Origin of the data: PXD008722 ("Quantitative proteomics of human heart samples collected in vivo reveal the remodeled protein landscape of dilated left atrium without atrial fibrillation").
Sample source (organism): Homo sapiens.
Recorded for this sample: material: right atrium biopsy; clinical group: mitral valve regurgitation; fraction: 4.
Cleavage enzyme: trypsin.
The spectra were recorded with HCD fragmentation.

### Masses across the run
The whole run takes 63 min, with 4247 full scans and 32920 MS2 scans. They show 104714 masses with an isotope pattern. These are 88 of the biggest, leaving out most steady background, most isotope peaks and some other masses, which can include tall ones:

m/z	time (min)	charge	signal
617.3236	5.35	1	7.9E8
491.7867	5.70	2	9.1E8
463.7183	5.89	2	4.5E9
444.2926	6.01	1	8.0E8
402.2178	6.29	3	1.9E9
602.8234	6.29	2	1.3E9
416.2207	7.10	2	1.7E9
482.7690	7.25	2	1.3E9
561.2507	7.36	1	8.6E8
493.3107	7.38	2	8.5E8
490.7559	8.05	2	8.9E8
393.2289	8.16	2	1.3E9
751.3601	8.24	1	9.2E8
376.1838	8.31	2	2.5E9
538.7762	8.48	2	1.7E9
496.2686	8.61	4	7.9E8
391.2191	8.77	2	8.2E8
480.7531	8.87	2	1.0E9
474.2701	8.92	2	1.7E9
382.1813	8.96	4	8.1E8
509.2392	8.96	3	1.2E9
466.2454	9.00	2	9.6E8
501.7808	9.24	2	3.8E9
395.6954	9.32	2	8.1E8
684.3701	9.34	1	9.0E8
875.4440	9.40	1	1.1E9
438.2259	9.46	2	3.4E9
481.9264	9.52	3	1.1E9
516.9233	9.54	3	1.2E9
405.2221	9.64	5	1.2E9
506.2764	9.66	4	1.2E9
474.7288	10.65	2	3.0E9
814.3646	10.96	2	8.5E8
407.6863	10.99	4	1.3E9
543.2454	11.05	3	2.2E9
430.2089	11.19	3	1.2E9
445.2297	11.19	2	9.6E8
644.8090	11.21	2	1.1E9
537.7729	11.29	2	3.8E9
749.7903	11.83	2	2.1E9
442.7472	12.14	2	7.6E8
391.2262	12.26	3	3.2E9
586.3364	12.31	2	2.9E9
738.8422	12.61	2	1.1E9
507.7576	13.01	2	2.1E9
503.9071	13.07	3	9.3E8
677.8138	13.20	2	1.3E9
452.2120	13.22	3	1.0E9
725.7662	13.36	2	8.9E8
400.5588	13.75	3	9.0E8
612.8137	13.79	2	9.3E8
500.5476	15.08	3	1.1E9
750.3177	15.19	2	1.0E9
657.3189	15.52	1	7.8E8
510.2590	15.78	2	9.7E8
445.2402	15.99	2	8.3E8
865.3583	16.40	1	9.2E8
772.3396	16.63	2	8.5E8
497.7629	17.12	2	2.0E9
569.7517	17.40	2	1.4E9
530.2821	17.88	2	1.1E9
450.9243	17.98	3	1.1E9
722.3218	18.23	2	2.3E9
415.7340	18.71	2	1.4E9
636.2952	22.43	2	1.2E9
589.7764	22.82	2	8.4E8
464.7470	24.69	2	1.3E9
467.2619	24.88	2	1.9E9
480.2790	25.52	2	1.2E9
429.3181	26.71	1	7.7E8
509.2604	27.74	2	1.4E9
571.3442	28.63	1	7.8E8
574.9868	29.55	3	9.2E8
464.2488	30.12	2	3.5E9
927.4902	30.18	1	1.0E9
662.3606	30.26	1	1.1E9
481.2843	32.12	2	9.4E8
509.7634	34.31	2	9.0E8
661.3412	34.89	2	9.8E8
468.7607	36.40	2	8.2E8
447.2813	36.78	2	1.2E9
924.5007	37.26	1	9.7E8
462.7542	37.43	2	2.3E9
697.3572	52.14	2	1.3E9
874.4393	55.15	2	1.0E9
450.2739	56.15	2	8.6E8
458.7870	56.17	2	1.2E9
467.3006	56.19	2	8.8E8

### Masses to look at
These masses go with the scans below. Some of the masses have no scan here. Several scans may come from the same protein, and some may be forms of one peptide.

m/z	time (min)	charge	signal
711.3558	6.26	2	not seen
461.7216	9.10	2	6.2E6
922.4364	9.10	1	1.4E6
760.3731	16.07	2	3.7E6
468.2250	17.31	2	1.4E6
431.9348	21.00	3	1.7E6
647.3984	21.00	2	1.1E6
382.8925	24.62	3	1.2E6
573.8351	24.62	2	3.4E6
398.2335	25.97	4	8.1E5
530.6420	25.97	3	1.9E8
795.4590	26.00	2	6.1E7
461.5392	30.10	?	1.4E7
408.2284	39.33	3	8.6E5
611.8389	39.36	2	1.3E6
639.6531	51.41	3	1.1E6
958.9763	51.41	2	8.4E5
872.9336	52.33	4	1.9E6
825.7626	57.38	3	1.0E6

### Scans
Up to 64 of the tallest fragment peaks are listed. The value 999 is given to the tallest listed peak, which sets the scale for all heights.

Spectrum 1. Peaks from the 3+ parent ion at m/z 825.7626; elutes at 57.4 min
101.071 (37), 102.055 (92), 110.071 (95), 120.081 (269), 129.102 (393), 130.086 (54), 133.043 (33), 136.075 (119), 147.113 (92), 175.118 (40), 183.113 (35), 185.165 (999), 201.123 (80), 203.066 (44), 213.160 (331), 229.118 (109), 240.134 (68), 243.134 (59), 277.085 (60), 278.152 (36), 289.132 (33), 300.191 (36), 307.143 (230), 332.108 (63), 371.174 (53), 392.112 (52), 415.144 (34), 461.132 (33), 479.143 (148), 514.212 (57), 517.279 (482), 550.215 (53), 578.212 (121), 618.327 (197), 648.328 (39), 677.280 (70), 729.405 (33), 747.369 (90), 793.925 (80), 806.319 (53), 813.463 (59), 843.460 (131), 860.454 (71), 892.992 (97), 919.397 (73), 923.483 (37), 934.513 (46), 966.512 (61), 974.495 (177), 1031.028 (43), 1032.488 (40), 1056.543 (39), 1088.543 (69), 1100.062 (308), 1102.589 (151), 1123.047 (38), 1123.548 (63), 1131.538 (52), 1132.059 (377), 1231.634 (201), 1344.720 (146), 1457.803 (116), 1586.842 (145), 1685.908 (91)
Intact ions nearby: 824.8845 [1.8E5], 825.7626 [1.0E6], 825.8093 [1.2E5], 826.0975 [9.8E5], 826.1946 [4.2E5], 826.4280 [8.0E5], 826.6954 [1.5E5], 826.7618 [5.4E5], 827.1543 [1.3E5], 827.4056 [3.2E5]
Suggested sequence: LVSDEM[Oxidation]VVELIEKNLETPLC[Carbamidomethyl]K
Est. probability: 99%
From: Adenylate kinase 2, mitochondrial (AK2, P54819)
Fragment ions: 185.17 [a2] | 517.28 [y4] | 129.10 [y1-H2O] | 1132.06 [y19^2] | 213.16 [b2] | 1100.06 [y19-CH4SO^2] | 307.14 [y2] | 1231.63 [y10] | 618.33 [y5] | 974.50 [y8] | 1102.59 [y9] | 479.14 [int. SDEM[Oxidation]] | 1344.72 [y11] | 1586.84 [y13] | 843.46 [y14^2] | 1457.80 [y12] | 229.12 [int. VE] | 892.99 [y15^2] | 147.11 [y1] | 102.06 [imm(E)] | 1685.91 [y14] | 747.37 [y6] | 201.12 [int. VE-CO] | 793.93 [y13^2] | 860.45 [y7] | 1088.54 [y18^2] | 332.11 [int. SDE] | 1123.55 [y19-NH3^2] | 966.51 [y16^2] | 277.09 [int. EM[Oxidation]] | 243.13 [int. EL] | 130.09 [y1-NH3] | 371.17 [int. PLC[Carbamidomethyl]] | 392.11 [int. DEM[Oxidation]] | 934.51 [y16-CH4SO^2] | 203.07 [int. SD] | 1031.03 [y17^2] | 1056.54 [y18-CH4SO^2] | 1123.05 [y19-H2O^2] | 300.19 [b3] | 133.04 [imm(C(cam))] | 729.41 [y12^2] | 289.13 [y2-H2O]

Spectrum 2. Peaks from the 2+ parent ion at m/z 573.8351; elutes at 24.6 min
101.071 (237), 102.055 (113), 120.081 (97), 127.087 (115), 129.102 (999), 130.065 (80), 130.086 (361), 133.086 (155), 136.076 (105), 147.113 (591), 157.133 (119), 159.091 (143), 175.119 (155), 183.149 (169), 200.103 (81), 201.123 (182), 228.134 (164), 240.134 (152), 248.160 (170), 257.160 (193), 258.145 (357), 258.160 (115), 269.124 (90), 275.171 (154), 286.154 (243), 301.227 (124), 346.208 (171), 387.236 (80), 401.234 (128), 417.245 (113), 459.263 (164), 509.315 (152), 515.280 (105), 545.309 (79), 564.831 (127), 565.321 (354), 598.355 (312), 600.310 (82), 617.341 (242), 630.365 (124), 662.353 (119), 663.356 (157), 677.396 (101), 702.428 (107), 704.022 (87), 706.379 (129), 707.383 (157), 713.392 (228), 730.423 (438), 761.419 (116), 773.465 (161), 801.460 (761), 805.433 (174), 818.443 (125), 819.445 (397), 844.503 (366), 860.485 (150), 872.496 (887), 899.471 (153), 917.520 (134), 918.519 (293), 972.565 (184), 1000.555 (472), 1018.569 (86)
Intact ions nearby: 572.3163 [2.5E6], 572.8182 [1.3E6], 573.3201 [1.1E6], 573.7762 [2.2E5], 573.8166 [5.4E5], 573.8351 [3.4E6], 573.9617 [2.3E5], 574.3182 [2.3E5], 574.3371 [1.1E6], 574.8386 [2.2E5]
Suggested sequence: ERAIFLAAQK
Est. probability: 99%
From: Large ribosomal subunit protein uL11m (MRPL11, Q9Y3B7)
Fragment ions: 129.10 [y1-H2O] | 872.50 [b8] | 801.46 [b7] | 147.11 [y1] | 1000.56 [b9] | 730.42 [b6] | 844.50 [a8] | 130.09 [y1-NH3] | 258.15 [y2-NH3] | 565.32 [prec-NH3^2] | 617.34 [b5] | 101.07 [imm(Q)] | 713.39 [b6-NH3] | 257.16 [y2-H2O] | 972.57 [a9] | 346.21 [y3] | 773.47 [a7] | 275.17 [y2] | 509.32 [y9^2] | 401.23 [b7^2] | 564.83 [prec-H2O^2] | 102.06 [a1] | 417.25 [y4] | 702.43 [a6] | 677.40 [y6] | 120.08 [imm(F)] | 269.12 [b2-NH3] | 600.31 [b5-NH3] | 200.10 [int. AQ]

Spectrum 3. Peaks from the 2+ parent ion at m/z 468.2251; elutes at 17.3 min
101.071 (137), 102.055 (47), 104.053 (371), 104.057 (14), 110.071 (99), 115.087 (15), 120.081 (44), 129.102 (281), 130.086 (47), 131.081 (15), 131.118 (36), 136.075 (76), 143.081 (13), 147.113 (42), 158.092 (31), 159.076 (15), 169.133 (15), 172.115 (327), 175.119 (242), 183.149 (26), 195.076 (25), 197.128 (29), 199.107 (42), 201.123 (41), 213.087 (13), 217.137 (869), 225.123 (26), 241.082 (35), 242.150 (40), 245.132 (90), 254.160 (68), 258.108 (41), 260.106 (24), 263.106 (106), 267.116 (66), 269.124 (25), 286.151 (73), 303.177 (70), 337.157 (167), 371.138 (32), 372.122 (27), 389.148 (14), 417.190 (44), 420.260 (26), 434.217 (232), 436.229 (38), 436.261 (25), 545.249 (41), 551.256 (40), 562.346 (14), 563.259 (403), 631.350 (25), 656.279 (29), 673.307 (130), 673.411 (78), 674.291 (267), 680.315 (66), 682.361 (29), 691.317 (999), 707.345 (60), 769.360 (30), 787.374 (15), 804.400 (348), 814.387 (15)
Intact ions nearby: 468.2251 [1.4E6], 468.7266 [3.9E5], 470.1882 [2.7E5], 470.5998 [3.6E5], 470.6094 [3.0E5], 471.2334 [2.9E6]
Suggested sequence: MLQEMQR
Est. probability: 99%
From: Guanylate-binding protein 1 (GBP1, P32455)
Fragment ions: 691.32 [y5] | 217.14 [a2] | 563.26 [y4] | 104.05 [imm(M)] | 804.40 [y6] | 674.29 [y5-NH3] | 175.12 [y1] | 434.22 [y3] | 337.16 [y5-H2O^2] | 101.07 [imm(Q)] | 673.31 [y5-H2O] | 245.13 [b2] | 286.15 [y2-NH3] | 303.18 [y2] | 102.06 [imm(E)] | 417.19 [y3-NH3] | 545.25 [y4-H2O] | 258.11 [int. QE] | 242.15 [int. LQ] | 371.14 [int. QEM-H2O] | 158.09 [y1-NH3] | 260.11 [int. MQ] | 787.37 [y6-NH3] | 389.15 [int. QEM]

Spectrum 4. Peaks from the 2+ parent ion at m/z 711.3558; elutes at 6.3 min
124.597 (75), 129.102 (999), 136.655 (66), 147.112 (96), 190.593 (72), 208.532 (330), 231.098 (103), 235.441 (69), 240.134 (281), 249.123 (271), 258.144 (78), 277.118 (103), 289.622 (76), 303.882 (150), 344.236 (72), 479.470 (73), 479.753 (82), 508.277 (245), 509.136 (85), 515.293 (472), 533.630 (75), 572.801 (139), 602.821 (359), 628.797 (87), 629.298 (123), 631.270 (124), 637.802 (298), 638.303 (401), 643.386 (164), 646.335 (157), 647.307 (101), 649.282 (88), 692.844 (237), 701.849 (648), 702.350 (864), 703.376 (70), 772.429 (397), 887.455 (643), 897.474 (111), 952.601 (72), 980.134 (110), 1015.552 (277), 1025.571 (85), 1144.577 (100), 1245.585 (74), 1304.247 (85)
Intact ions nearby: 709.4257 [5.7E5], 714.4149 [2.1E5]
Suggested sequence: EFEKDEKPRDK as its M+1 isotope
Est. probability: 99%
From: Peptidyl-prolyl cis-trans isomerase FKBP7 (FKBP7, Q9Y680)
Fragment ions: 129.10 [y1-H2O] | 702.35 [prec-H2O^2 isotope] | 701.85 [prec-H2O^2] | 887.46 [y7] | 515.29 [y4] | 638.30 [b10^2 isotope] | 772.43 [y6] | 637.80 [b10^2] | 240.13 [int. EK-H2O] | 1015.55 [y8] | 249.12 [a2] | 508.28 [y8^2] | 643.39 [y5] | 646.34 [y10^2] | 572.80 [y9^2] | 631.27 [b5-H2O] | 629.30 [b10-H2O^2 isotope] | 277.12 [b2] | 147.11 [y1] | 649.28 [b5] | 628.80 [b10-H2O^2] | 258.14 [int. EK]

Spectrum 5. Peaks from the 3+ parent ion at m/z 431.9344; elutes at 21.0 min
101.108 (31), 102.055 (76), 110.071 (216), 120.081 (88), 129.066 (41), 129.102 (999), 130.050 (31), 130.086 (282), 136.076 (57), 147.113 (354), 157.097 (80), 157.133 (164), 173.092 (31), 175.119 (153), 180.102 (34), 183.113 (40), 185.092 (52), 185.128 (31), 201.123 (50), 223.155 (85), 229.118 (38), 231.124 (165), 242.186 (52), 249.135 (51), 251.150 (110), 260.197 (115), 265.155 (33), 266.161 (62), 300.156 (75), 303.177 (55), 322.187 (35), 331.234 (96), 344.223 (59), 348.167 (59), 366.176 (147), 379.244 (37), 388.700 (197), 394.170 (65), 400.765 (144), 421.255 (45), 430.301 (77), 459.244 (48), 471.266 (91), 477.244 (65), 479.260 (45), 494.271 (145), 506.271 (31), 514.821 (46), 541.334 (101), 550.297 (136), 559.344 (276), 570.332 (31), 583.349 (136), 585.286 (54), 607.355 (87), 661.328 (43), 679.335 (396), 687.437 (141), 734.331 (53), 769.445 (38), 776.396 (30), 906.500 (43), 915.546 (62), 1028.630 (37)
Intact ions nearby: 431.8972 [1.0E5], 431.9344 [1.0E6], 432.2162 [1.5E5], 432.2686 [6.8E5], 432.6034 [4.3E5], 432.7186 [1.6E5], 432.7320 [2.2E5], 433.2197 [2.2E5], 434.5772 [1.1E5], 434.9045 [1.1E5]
Suggested sequence: KHLDLKEVAIK
Est. probability: 99%
From: Atlastin-2 (ATL2, Q8NHH9)
Fragment ions: 129.10 [y1-H2O] | 147.11 [y1] | 130.09 [y1-NH3] | 559.34 [y5] | 110.07 [imm(H)] | 366.18 [int. HLD] | 494.27 [b4] | 400.77 [y7^2] | 687.44 [y6] | 583.35 [y10^2] | 260.20 [y2] | 541.33 [y5-H2O] | 331.23 [y3] | 607.36 [b5] | 430.30 [y4] | 102.06 [imm(E)] | 300.16 [int. EVA] | 477.24 [b4-NH3] | 266.16 [b2] | 915.55 [y8] | 344.22 [y6^2] | 242.19 [y2-H2O] | 249.14 [b2-NH3] | 514.82 [y9^2] | 479.26 [int. HLDL] | 379.24 [b3] | 1028.63 [y9] | 101.11 [a1]

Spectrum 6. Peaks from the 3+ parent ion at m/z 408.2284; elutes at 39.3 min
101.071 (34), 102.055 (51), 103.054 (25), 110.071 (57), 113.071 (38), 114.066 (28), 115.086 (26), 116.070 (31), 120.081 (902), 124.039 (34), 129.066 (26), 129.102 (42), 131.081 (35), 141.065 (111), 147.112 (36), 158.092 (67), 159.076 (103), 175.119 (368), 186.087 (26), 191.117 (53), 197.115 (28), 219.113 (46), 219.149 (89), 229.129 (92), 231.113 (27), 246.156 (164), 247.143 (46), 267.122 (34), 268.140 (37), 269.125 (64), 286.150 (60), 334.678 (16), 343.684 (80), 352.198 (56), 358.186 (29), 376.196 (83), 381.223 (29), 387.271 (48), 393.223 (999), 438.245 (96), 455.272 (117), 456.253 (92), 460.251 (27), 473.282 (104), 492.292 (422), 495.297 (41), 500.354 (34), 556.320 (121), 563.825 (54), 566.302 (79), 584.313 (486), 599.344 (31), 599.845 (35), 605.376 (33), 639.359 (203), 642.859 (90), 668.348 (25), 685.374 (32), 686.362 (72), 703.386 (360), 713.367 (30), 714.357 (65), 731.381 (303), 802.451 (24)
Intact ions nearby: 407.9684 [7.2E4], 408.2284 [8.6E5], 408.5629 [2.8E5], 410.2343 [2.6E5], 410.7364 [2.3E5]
Suggested sequence: ERIGQFVFAR
Est. probability: 99%
From: L-aminoadipate-semialdehyde dehydrogenase-phosphopantetheinyl transferase (AASDHPPT, Q9NRN7)
Fragment ions: 393.22 [y3] | 120.08 [imm(F)] | 584.31 [b5] | 492.29 [y4] | 175.12 [y1] | 703.39 [a6] | 731.38 [b6] | 639.36 [y5] | 246.16 [y2] | 556.32 [a5] | 455.27 [int. RIGQ] | 438.25 [b4-H2O] | 229.13 [y2-NH3] | 456.25 [b4] | 219.15 [int. FV-CO] | 376.20 [y3-NH3] | 566.30 [b5-H2O] | 158.09 [y1-NH3] | 714.36 [b6-NH3] | 269.13 [b2-NH3] | 286.15 [b2] | 191.12 [b3-H2O^2] | 102.06 [a1] | 219.11 [int. FA] | 247.14 [int. FV] | 268.14 [b2-H2O] | 101.07 [imm(Q)] | 713.37 [b6-H2O] | 381.22 [b3-H2O] | 197.12 [y3^2] | 186.09 [int. GQ]

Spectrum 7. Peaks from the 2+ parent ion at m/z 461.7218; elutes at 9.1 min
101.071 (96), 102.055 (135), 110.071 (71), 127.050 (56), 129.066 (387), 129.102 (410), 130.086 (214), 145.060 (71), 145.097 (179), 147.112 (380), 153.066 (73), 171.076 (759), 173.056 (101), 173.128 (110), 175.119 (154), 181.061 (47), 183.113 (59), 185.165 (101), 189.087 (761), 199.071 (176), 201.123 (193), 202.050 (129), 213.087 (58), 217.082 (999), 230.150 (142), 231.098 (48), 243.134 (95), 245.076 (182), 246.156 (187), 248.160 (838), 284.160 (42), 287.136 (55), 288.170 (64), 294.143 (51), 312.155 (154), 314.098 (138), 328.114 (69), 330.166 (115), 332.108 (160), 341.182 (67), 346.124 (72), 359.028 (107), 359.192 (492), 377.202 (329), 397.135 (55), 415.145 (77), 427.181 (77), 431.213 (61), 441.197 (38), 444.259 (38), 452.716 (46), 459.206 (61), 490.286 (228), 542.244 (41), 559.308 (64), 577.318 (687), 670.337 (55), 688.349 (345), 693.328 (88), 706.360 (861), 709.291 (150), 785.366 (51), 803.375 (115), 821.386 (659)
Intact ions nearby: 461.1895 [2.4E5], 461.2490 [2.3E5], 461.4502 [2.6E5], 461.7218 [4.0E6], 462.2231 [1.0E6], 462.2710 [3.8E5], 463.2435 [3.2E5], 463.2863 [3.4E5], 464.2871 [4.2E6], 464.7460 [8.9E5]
Suggested sequence: TDESIETK
Est. probability: 99%
From: Succinate dehydrogenase assembly factor 2, mitochondrial (SDHAF2, Q9NX18)
Fragment ions: 217.08 [b2] | 706.36 [y6] | 248.16 [y2] | 189.09 [a2] | 577.32 [y5] | 821.39 [y7] | 359.19 [y3-H2O] | 129.10 [y1-H2O] | 147.11 [y1] | 688.35 [y6-H2O] | 377.20 [y3] | 490.29 [y4] | 130.09 [y1-NH3] | 201.12 [int. SI] | 245.08 [int. DE] | 199.07 [b2-H2O] | 332.11 [int. DES] | 312.16 [int. ESI-H2O] | 230.15 [y2-H2O] | 314.10 [int. DES-H2O] | 102.06 [imm(E)] | 803.38 [y7-H2O] | 330.17 [int. ESI] | 173.13 [int. SI-CO] | 243.13 [int. IE] | 415.15 [b4-H2O] | 346.12 [b3] | 328.11 [b3-H2O] | 559.31 [y5-H2O] | 459.21 [int. ESIE] | 431.21 [int. SIET] | 183.11 [int. SI-H2O] | 213.09 [int. ET-H2O] | 231.10 [int. ET] | 452.72 [prec-H2O^2]

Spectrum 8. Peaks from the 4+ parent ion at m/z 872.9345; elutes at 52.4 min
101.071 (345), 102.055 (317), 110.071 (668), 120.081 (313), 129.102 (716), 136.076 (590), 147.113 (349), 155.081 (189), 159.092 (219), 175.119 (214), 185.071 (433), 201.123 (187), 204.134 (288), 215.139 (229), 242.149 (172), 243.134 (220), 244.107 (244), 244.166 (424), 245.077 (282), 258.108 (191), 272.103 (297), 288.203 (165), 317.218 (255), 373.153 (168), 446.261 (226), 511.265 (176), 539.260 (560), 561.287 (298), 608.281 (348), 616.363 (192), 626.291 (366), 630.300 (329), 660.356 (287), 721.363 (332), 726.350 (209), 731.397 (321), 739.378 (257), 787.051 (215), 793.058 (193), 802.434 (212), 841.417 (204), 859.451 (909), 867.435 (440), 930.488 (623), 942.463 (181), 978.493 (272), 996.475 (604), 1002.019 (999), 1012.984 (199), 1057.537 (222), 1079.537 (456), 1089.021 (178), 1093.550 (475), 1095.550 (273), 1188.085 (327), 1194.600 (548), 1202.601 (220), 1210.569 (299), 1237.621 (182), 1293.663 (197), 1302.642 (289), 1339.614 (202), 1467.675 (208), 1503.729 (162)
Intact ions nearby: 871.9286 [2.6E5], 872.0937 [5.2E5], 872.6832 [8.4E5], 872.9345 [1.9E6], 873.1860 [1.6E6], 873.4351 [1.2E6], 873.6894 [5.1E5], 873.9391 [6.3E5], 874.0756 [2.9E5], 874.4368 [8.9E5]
Suggested sequence: no reliable match

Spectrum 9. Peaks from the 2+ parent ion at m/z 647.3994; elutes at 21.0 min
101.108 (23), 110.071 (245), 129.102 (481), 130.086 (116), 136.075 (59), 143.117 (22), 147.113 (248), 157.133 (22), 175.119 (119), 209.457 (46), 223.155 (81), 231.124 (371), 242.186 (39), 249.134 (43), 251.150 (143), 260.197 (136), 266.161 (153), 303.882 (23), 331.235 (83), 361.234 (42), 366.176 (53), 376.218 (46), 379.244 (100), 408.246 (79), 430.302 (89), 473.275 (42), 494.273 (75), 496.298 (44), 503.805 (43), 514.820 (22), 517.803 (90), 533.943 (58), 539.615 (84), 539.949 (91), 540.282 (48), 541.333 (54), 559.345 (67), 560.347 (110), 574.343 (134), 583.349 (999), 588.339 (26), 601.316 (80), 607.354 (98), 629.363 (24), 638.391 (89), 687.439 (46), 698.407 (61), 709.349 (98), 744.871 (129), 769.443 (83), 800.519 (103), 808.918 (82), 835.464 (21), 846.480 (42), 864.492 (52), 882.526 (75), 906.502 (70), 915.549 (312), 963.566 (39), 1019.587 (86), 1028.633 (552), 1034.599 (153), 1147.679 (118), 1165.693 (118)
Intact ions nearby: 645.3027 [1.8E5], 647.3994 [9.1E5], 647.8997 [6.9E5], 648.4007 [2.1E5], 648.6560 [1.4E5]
Same neutral mass as scan 5, in a different charge state and at about the same time. The peaks in common include scan 5's y3, y4, y5, y6, y8, y9, y9^2 and y10^2.
Suggested sequence: KHLDLKEVAIK
Est. probability: 99%
From: Atlastin-2 (ATL2, Q8NHH9)
Fragment ions: 583.35 [y10^2] | 1028.63 [y9] | 129.10 [y1-H2O] | 915.55 [y8] | 147.11 [y1] | 110.07 [imm(H)] | 1034.60 [b9] | 266.16 [b2] | 251.15 [int. HL] | 260.20 [y2] | 574.34 [b10^2] | 1165.69 [y10] | 1147.68 [b10] | 130.09 [y1-NH3] | 800.52 [y7] | 379.24 [b3] | 607.35 [b5] | 517.80 [b9^2] | 638.39 [prec-H2O^2] | 430.30 [y4] | 331.24 [y3] | 223.16 [int. HL-CO] | 494.27 [b4] | 559.35 [y5] | 541.33 [y5-H2O] | 366.18 [int. HLD] | 864.49 [b7] | 687.44 [y6] | 249.13 [b2-NH3] | 473.28 [b8-H2O^2] | 846.48 [b7-H2O] | 361.23 [b3-H2O] | 963.57 [b8] | 242.19 [y2-H2O] | 101.11 [a1] | 514.82 [y9^2]

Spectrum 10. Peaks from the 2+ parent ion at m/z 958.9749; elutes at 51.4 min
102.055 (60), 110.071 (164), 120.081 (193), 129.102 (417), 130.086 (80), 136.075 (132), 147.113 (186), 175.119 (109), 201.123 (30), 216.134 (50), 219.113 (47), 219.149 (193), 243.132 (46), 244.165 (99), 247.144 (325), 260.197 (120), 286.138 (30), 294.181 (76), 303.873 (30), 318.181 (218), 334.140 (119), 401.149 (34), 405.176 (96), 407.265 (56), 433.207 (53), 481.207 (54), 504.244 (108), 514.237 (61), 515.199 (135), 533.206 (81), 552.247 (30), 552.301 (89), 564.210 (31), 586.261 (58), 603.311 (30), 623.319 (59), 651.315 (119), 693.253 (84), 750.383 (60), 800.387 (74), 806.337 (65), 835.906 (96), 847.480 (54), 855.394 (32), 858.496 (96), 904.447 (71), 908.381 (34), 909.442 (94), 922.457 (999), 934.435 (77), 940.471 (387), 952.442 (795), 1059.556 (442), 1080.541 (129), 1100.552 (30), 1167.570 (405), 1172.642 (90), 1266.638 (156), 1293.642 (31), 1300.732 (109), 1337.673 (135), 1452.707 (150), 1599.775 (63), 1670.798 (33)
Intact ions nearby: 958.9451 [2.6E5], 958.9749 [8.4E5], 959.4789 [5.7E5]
Suggested sequence: VFAFDAVSKPGMDYELK
Est. probability: 99%
From: Probable E3 ubiquitin-protein ligase IRF2BPL (IRF2BPL, Q9H1B7)
Fragment ions: 952.44 [y8] | 129.10 [y1-H2O] | 1167.57 [y10] | 247.14 [b2] | 318.18 [b3] | 219.15 [a2] | 120.08 [imm(F)] | 147.11 [y1] | 1266.64 [y11] | 1452.71 [y13] | 1337.67 [y12] | 136.08 [imm(Y)] | 1080.54 [y9] | 260.20 [y2] | 334.14 [int. AFD] | 651.32 [b6] | 835.91 [y15^2] | 405.18 [int. AFDA] | 909.44 [y16^2] | 552.30 [y4] | 693.25 [int. PGMDYE] | 130.09 [y1-NH3] | 934.44 [y8-H2O] | 800.39 [y14^2] | 1599.78 [y14] | 102.06 [imm(E)] | 750.38 [b7] | 623.32 [a6] | 481.21 [int. FAFD] | 433.21 [int. FDAV] | 216.13 [int. SK] | 219.11 [int. FA] | 243.13 [int. EL] | 401.15 [int. PGMD] | 1670.80 [y15] | 855.39 [y7] | 564.21 [int. PGMDY] | 286.14 [int. DAV]

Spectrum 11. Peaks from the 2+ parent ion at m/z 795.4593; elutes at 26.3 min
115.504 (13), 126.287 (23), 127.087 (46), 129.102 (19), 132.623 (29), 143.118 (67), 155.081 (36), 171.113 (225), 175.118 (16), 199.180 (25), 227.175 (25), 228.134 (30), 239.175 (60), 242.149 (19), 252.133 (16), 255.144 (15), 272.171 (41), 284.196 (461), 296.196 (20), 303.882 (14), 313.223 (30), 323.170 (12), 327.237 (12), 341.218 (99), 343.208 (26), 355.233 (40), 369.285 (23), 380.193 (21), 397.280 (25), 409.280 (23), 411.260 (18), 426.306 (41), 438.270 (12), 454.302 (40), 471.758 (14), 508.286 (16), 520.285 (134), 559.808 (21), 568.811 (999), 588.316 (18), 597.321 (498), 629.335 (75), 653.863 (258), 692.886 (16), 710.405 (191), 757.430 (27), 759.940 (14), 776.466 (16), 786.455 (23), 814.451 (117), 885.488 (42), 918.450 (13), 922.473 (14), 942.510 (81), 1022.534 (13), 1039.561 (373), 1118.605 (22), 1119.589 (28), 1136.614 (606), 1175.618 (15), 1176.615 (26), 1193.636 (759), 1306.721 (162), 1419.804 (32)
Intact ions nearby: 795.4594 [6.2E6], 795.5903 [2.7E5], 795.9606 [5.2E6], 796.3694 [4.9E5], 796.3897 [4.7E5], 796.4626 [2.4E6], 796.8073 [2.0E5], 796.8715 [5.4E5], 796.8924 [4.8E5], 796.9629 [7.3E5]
Suggested sequence: AVLLGPPGAGKGTQAPR
Est. probability: 99%
From: Adenylate kinase 2, mitochondrial (AK2, P54819)
Fragment ions: 568.81 [y12^2] | 1193.64 [y13] | 1136.61 [y12] | 597.32 [y13^2] | 284.20 [b3] | 1039.56 [y11] | 653.86 [y14^2] | 171.11 [b2] | 710.41 [y15^2] | 1306.72 [y14] | 520.29 [y11^2] | 814.45 [y8] | 942.51 [y10] | 629.34 [y6] | 143.12 [a2] | 127.09 [int. GP-CO] | 885.49 [y9] | 272.17 [y2] | 426.31 [a5] | 454.30 [b5] | 155.08 [int. GP] | 1419.80 [y15] | 1119.59 [y12-NH3] | 757.43 [y7] | 1176.62 [y13-NH3] | 343.21 [y3] | 199.18 [int. LL-CO] | 397.28 [b4] | 227.18 [int. LL] | 369.29 [a4] | 786.46 [prec-H2O^2] | 1118.61 [y12-H2O] | 559.81 [y12-H2O^2] | 380.19 [int. PPGAG] | 588.32 [y13-H2O^2] | 508.29 [int. PPGAGK] | 175.12 [y1] | 252.13 [int. GPP] | 776.47 [b9] | 255.14 [y2-NH3] | 1175.62 [y13-H2O] | 471.76 [y10^2] | 759.94 [y16^2] | 1022.53 [y11-NH3] | 323.17 [int. PPGA]

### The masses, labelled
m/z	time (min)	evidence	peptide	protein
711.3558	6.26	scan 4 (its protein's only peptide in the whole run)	EFEKDEKPRDK as its M+1 isotope	FKBP7 (rests on one peptide)
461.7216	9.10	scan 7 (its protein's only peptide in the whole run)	TDESIETK	SDHAF2 (rests on one peptide)
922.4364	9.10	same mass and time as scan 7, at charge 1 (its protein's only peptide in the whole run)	TDESIETK	SDHAF2 (rests on one peptide)
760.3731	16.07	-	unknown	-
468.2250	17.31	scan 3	MLQEMQR	GBP1
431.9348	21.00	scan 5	KHLDLKEVAIK	ATL2
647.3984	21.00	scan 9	KHLDLKEVAIK	ATL2
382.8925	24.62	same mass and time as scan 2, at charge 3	ERAIFLAAQK	MRPL11
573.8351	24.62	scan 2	ERAIFLAAQK	MRPL11
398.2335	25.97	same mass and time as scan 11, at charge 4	AVLLGPPGAGKGTQAPR	AK2
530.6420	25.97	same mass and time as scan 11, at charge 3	AVLLGPPGAGKGTQAPR	AK2
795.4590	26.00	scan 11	AVLLGPPGAGKGTQAPR	AK2
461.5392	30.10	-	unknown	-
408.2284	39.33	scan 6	ERIGQFVFAR	AASDHPPT
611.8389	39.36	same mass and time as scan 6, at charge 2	ERIGQFVFAR	AASDHPPT
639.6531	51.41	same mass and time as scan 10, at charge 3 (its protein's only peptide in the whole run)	VFAFDAVSKPGMDYELK	IRF2BPL (rests on one peptide)
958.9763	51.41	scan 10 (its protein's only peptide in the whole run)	VFAFDAVSKPGMDYELK	IRF2BPL (rests on one peptide)
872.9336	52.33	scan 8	unknown	-
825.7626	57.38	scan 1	LVSDEM[Oxidation]VVELIEKNLETPLC[Carbamidomethyl]K	AK2

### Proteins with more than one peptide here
- Scans 1 and 11: 2 peptides of Adenylate kinase 2, mitochondrial (AK2, P54819). These scans cover residues 18-34 and 73-93 of its 239 residues.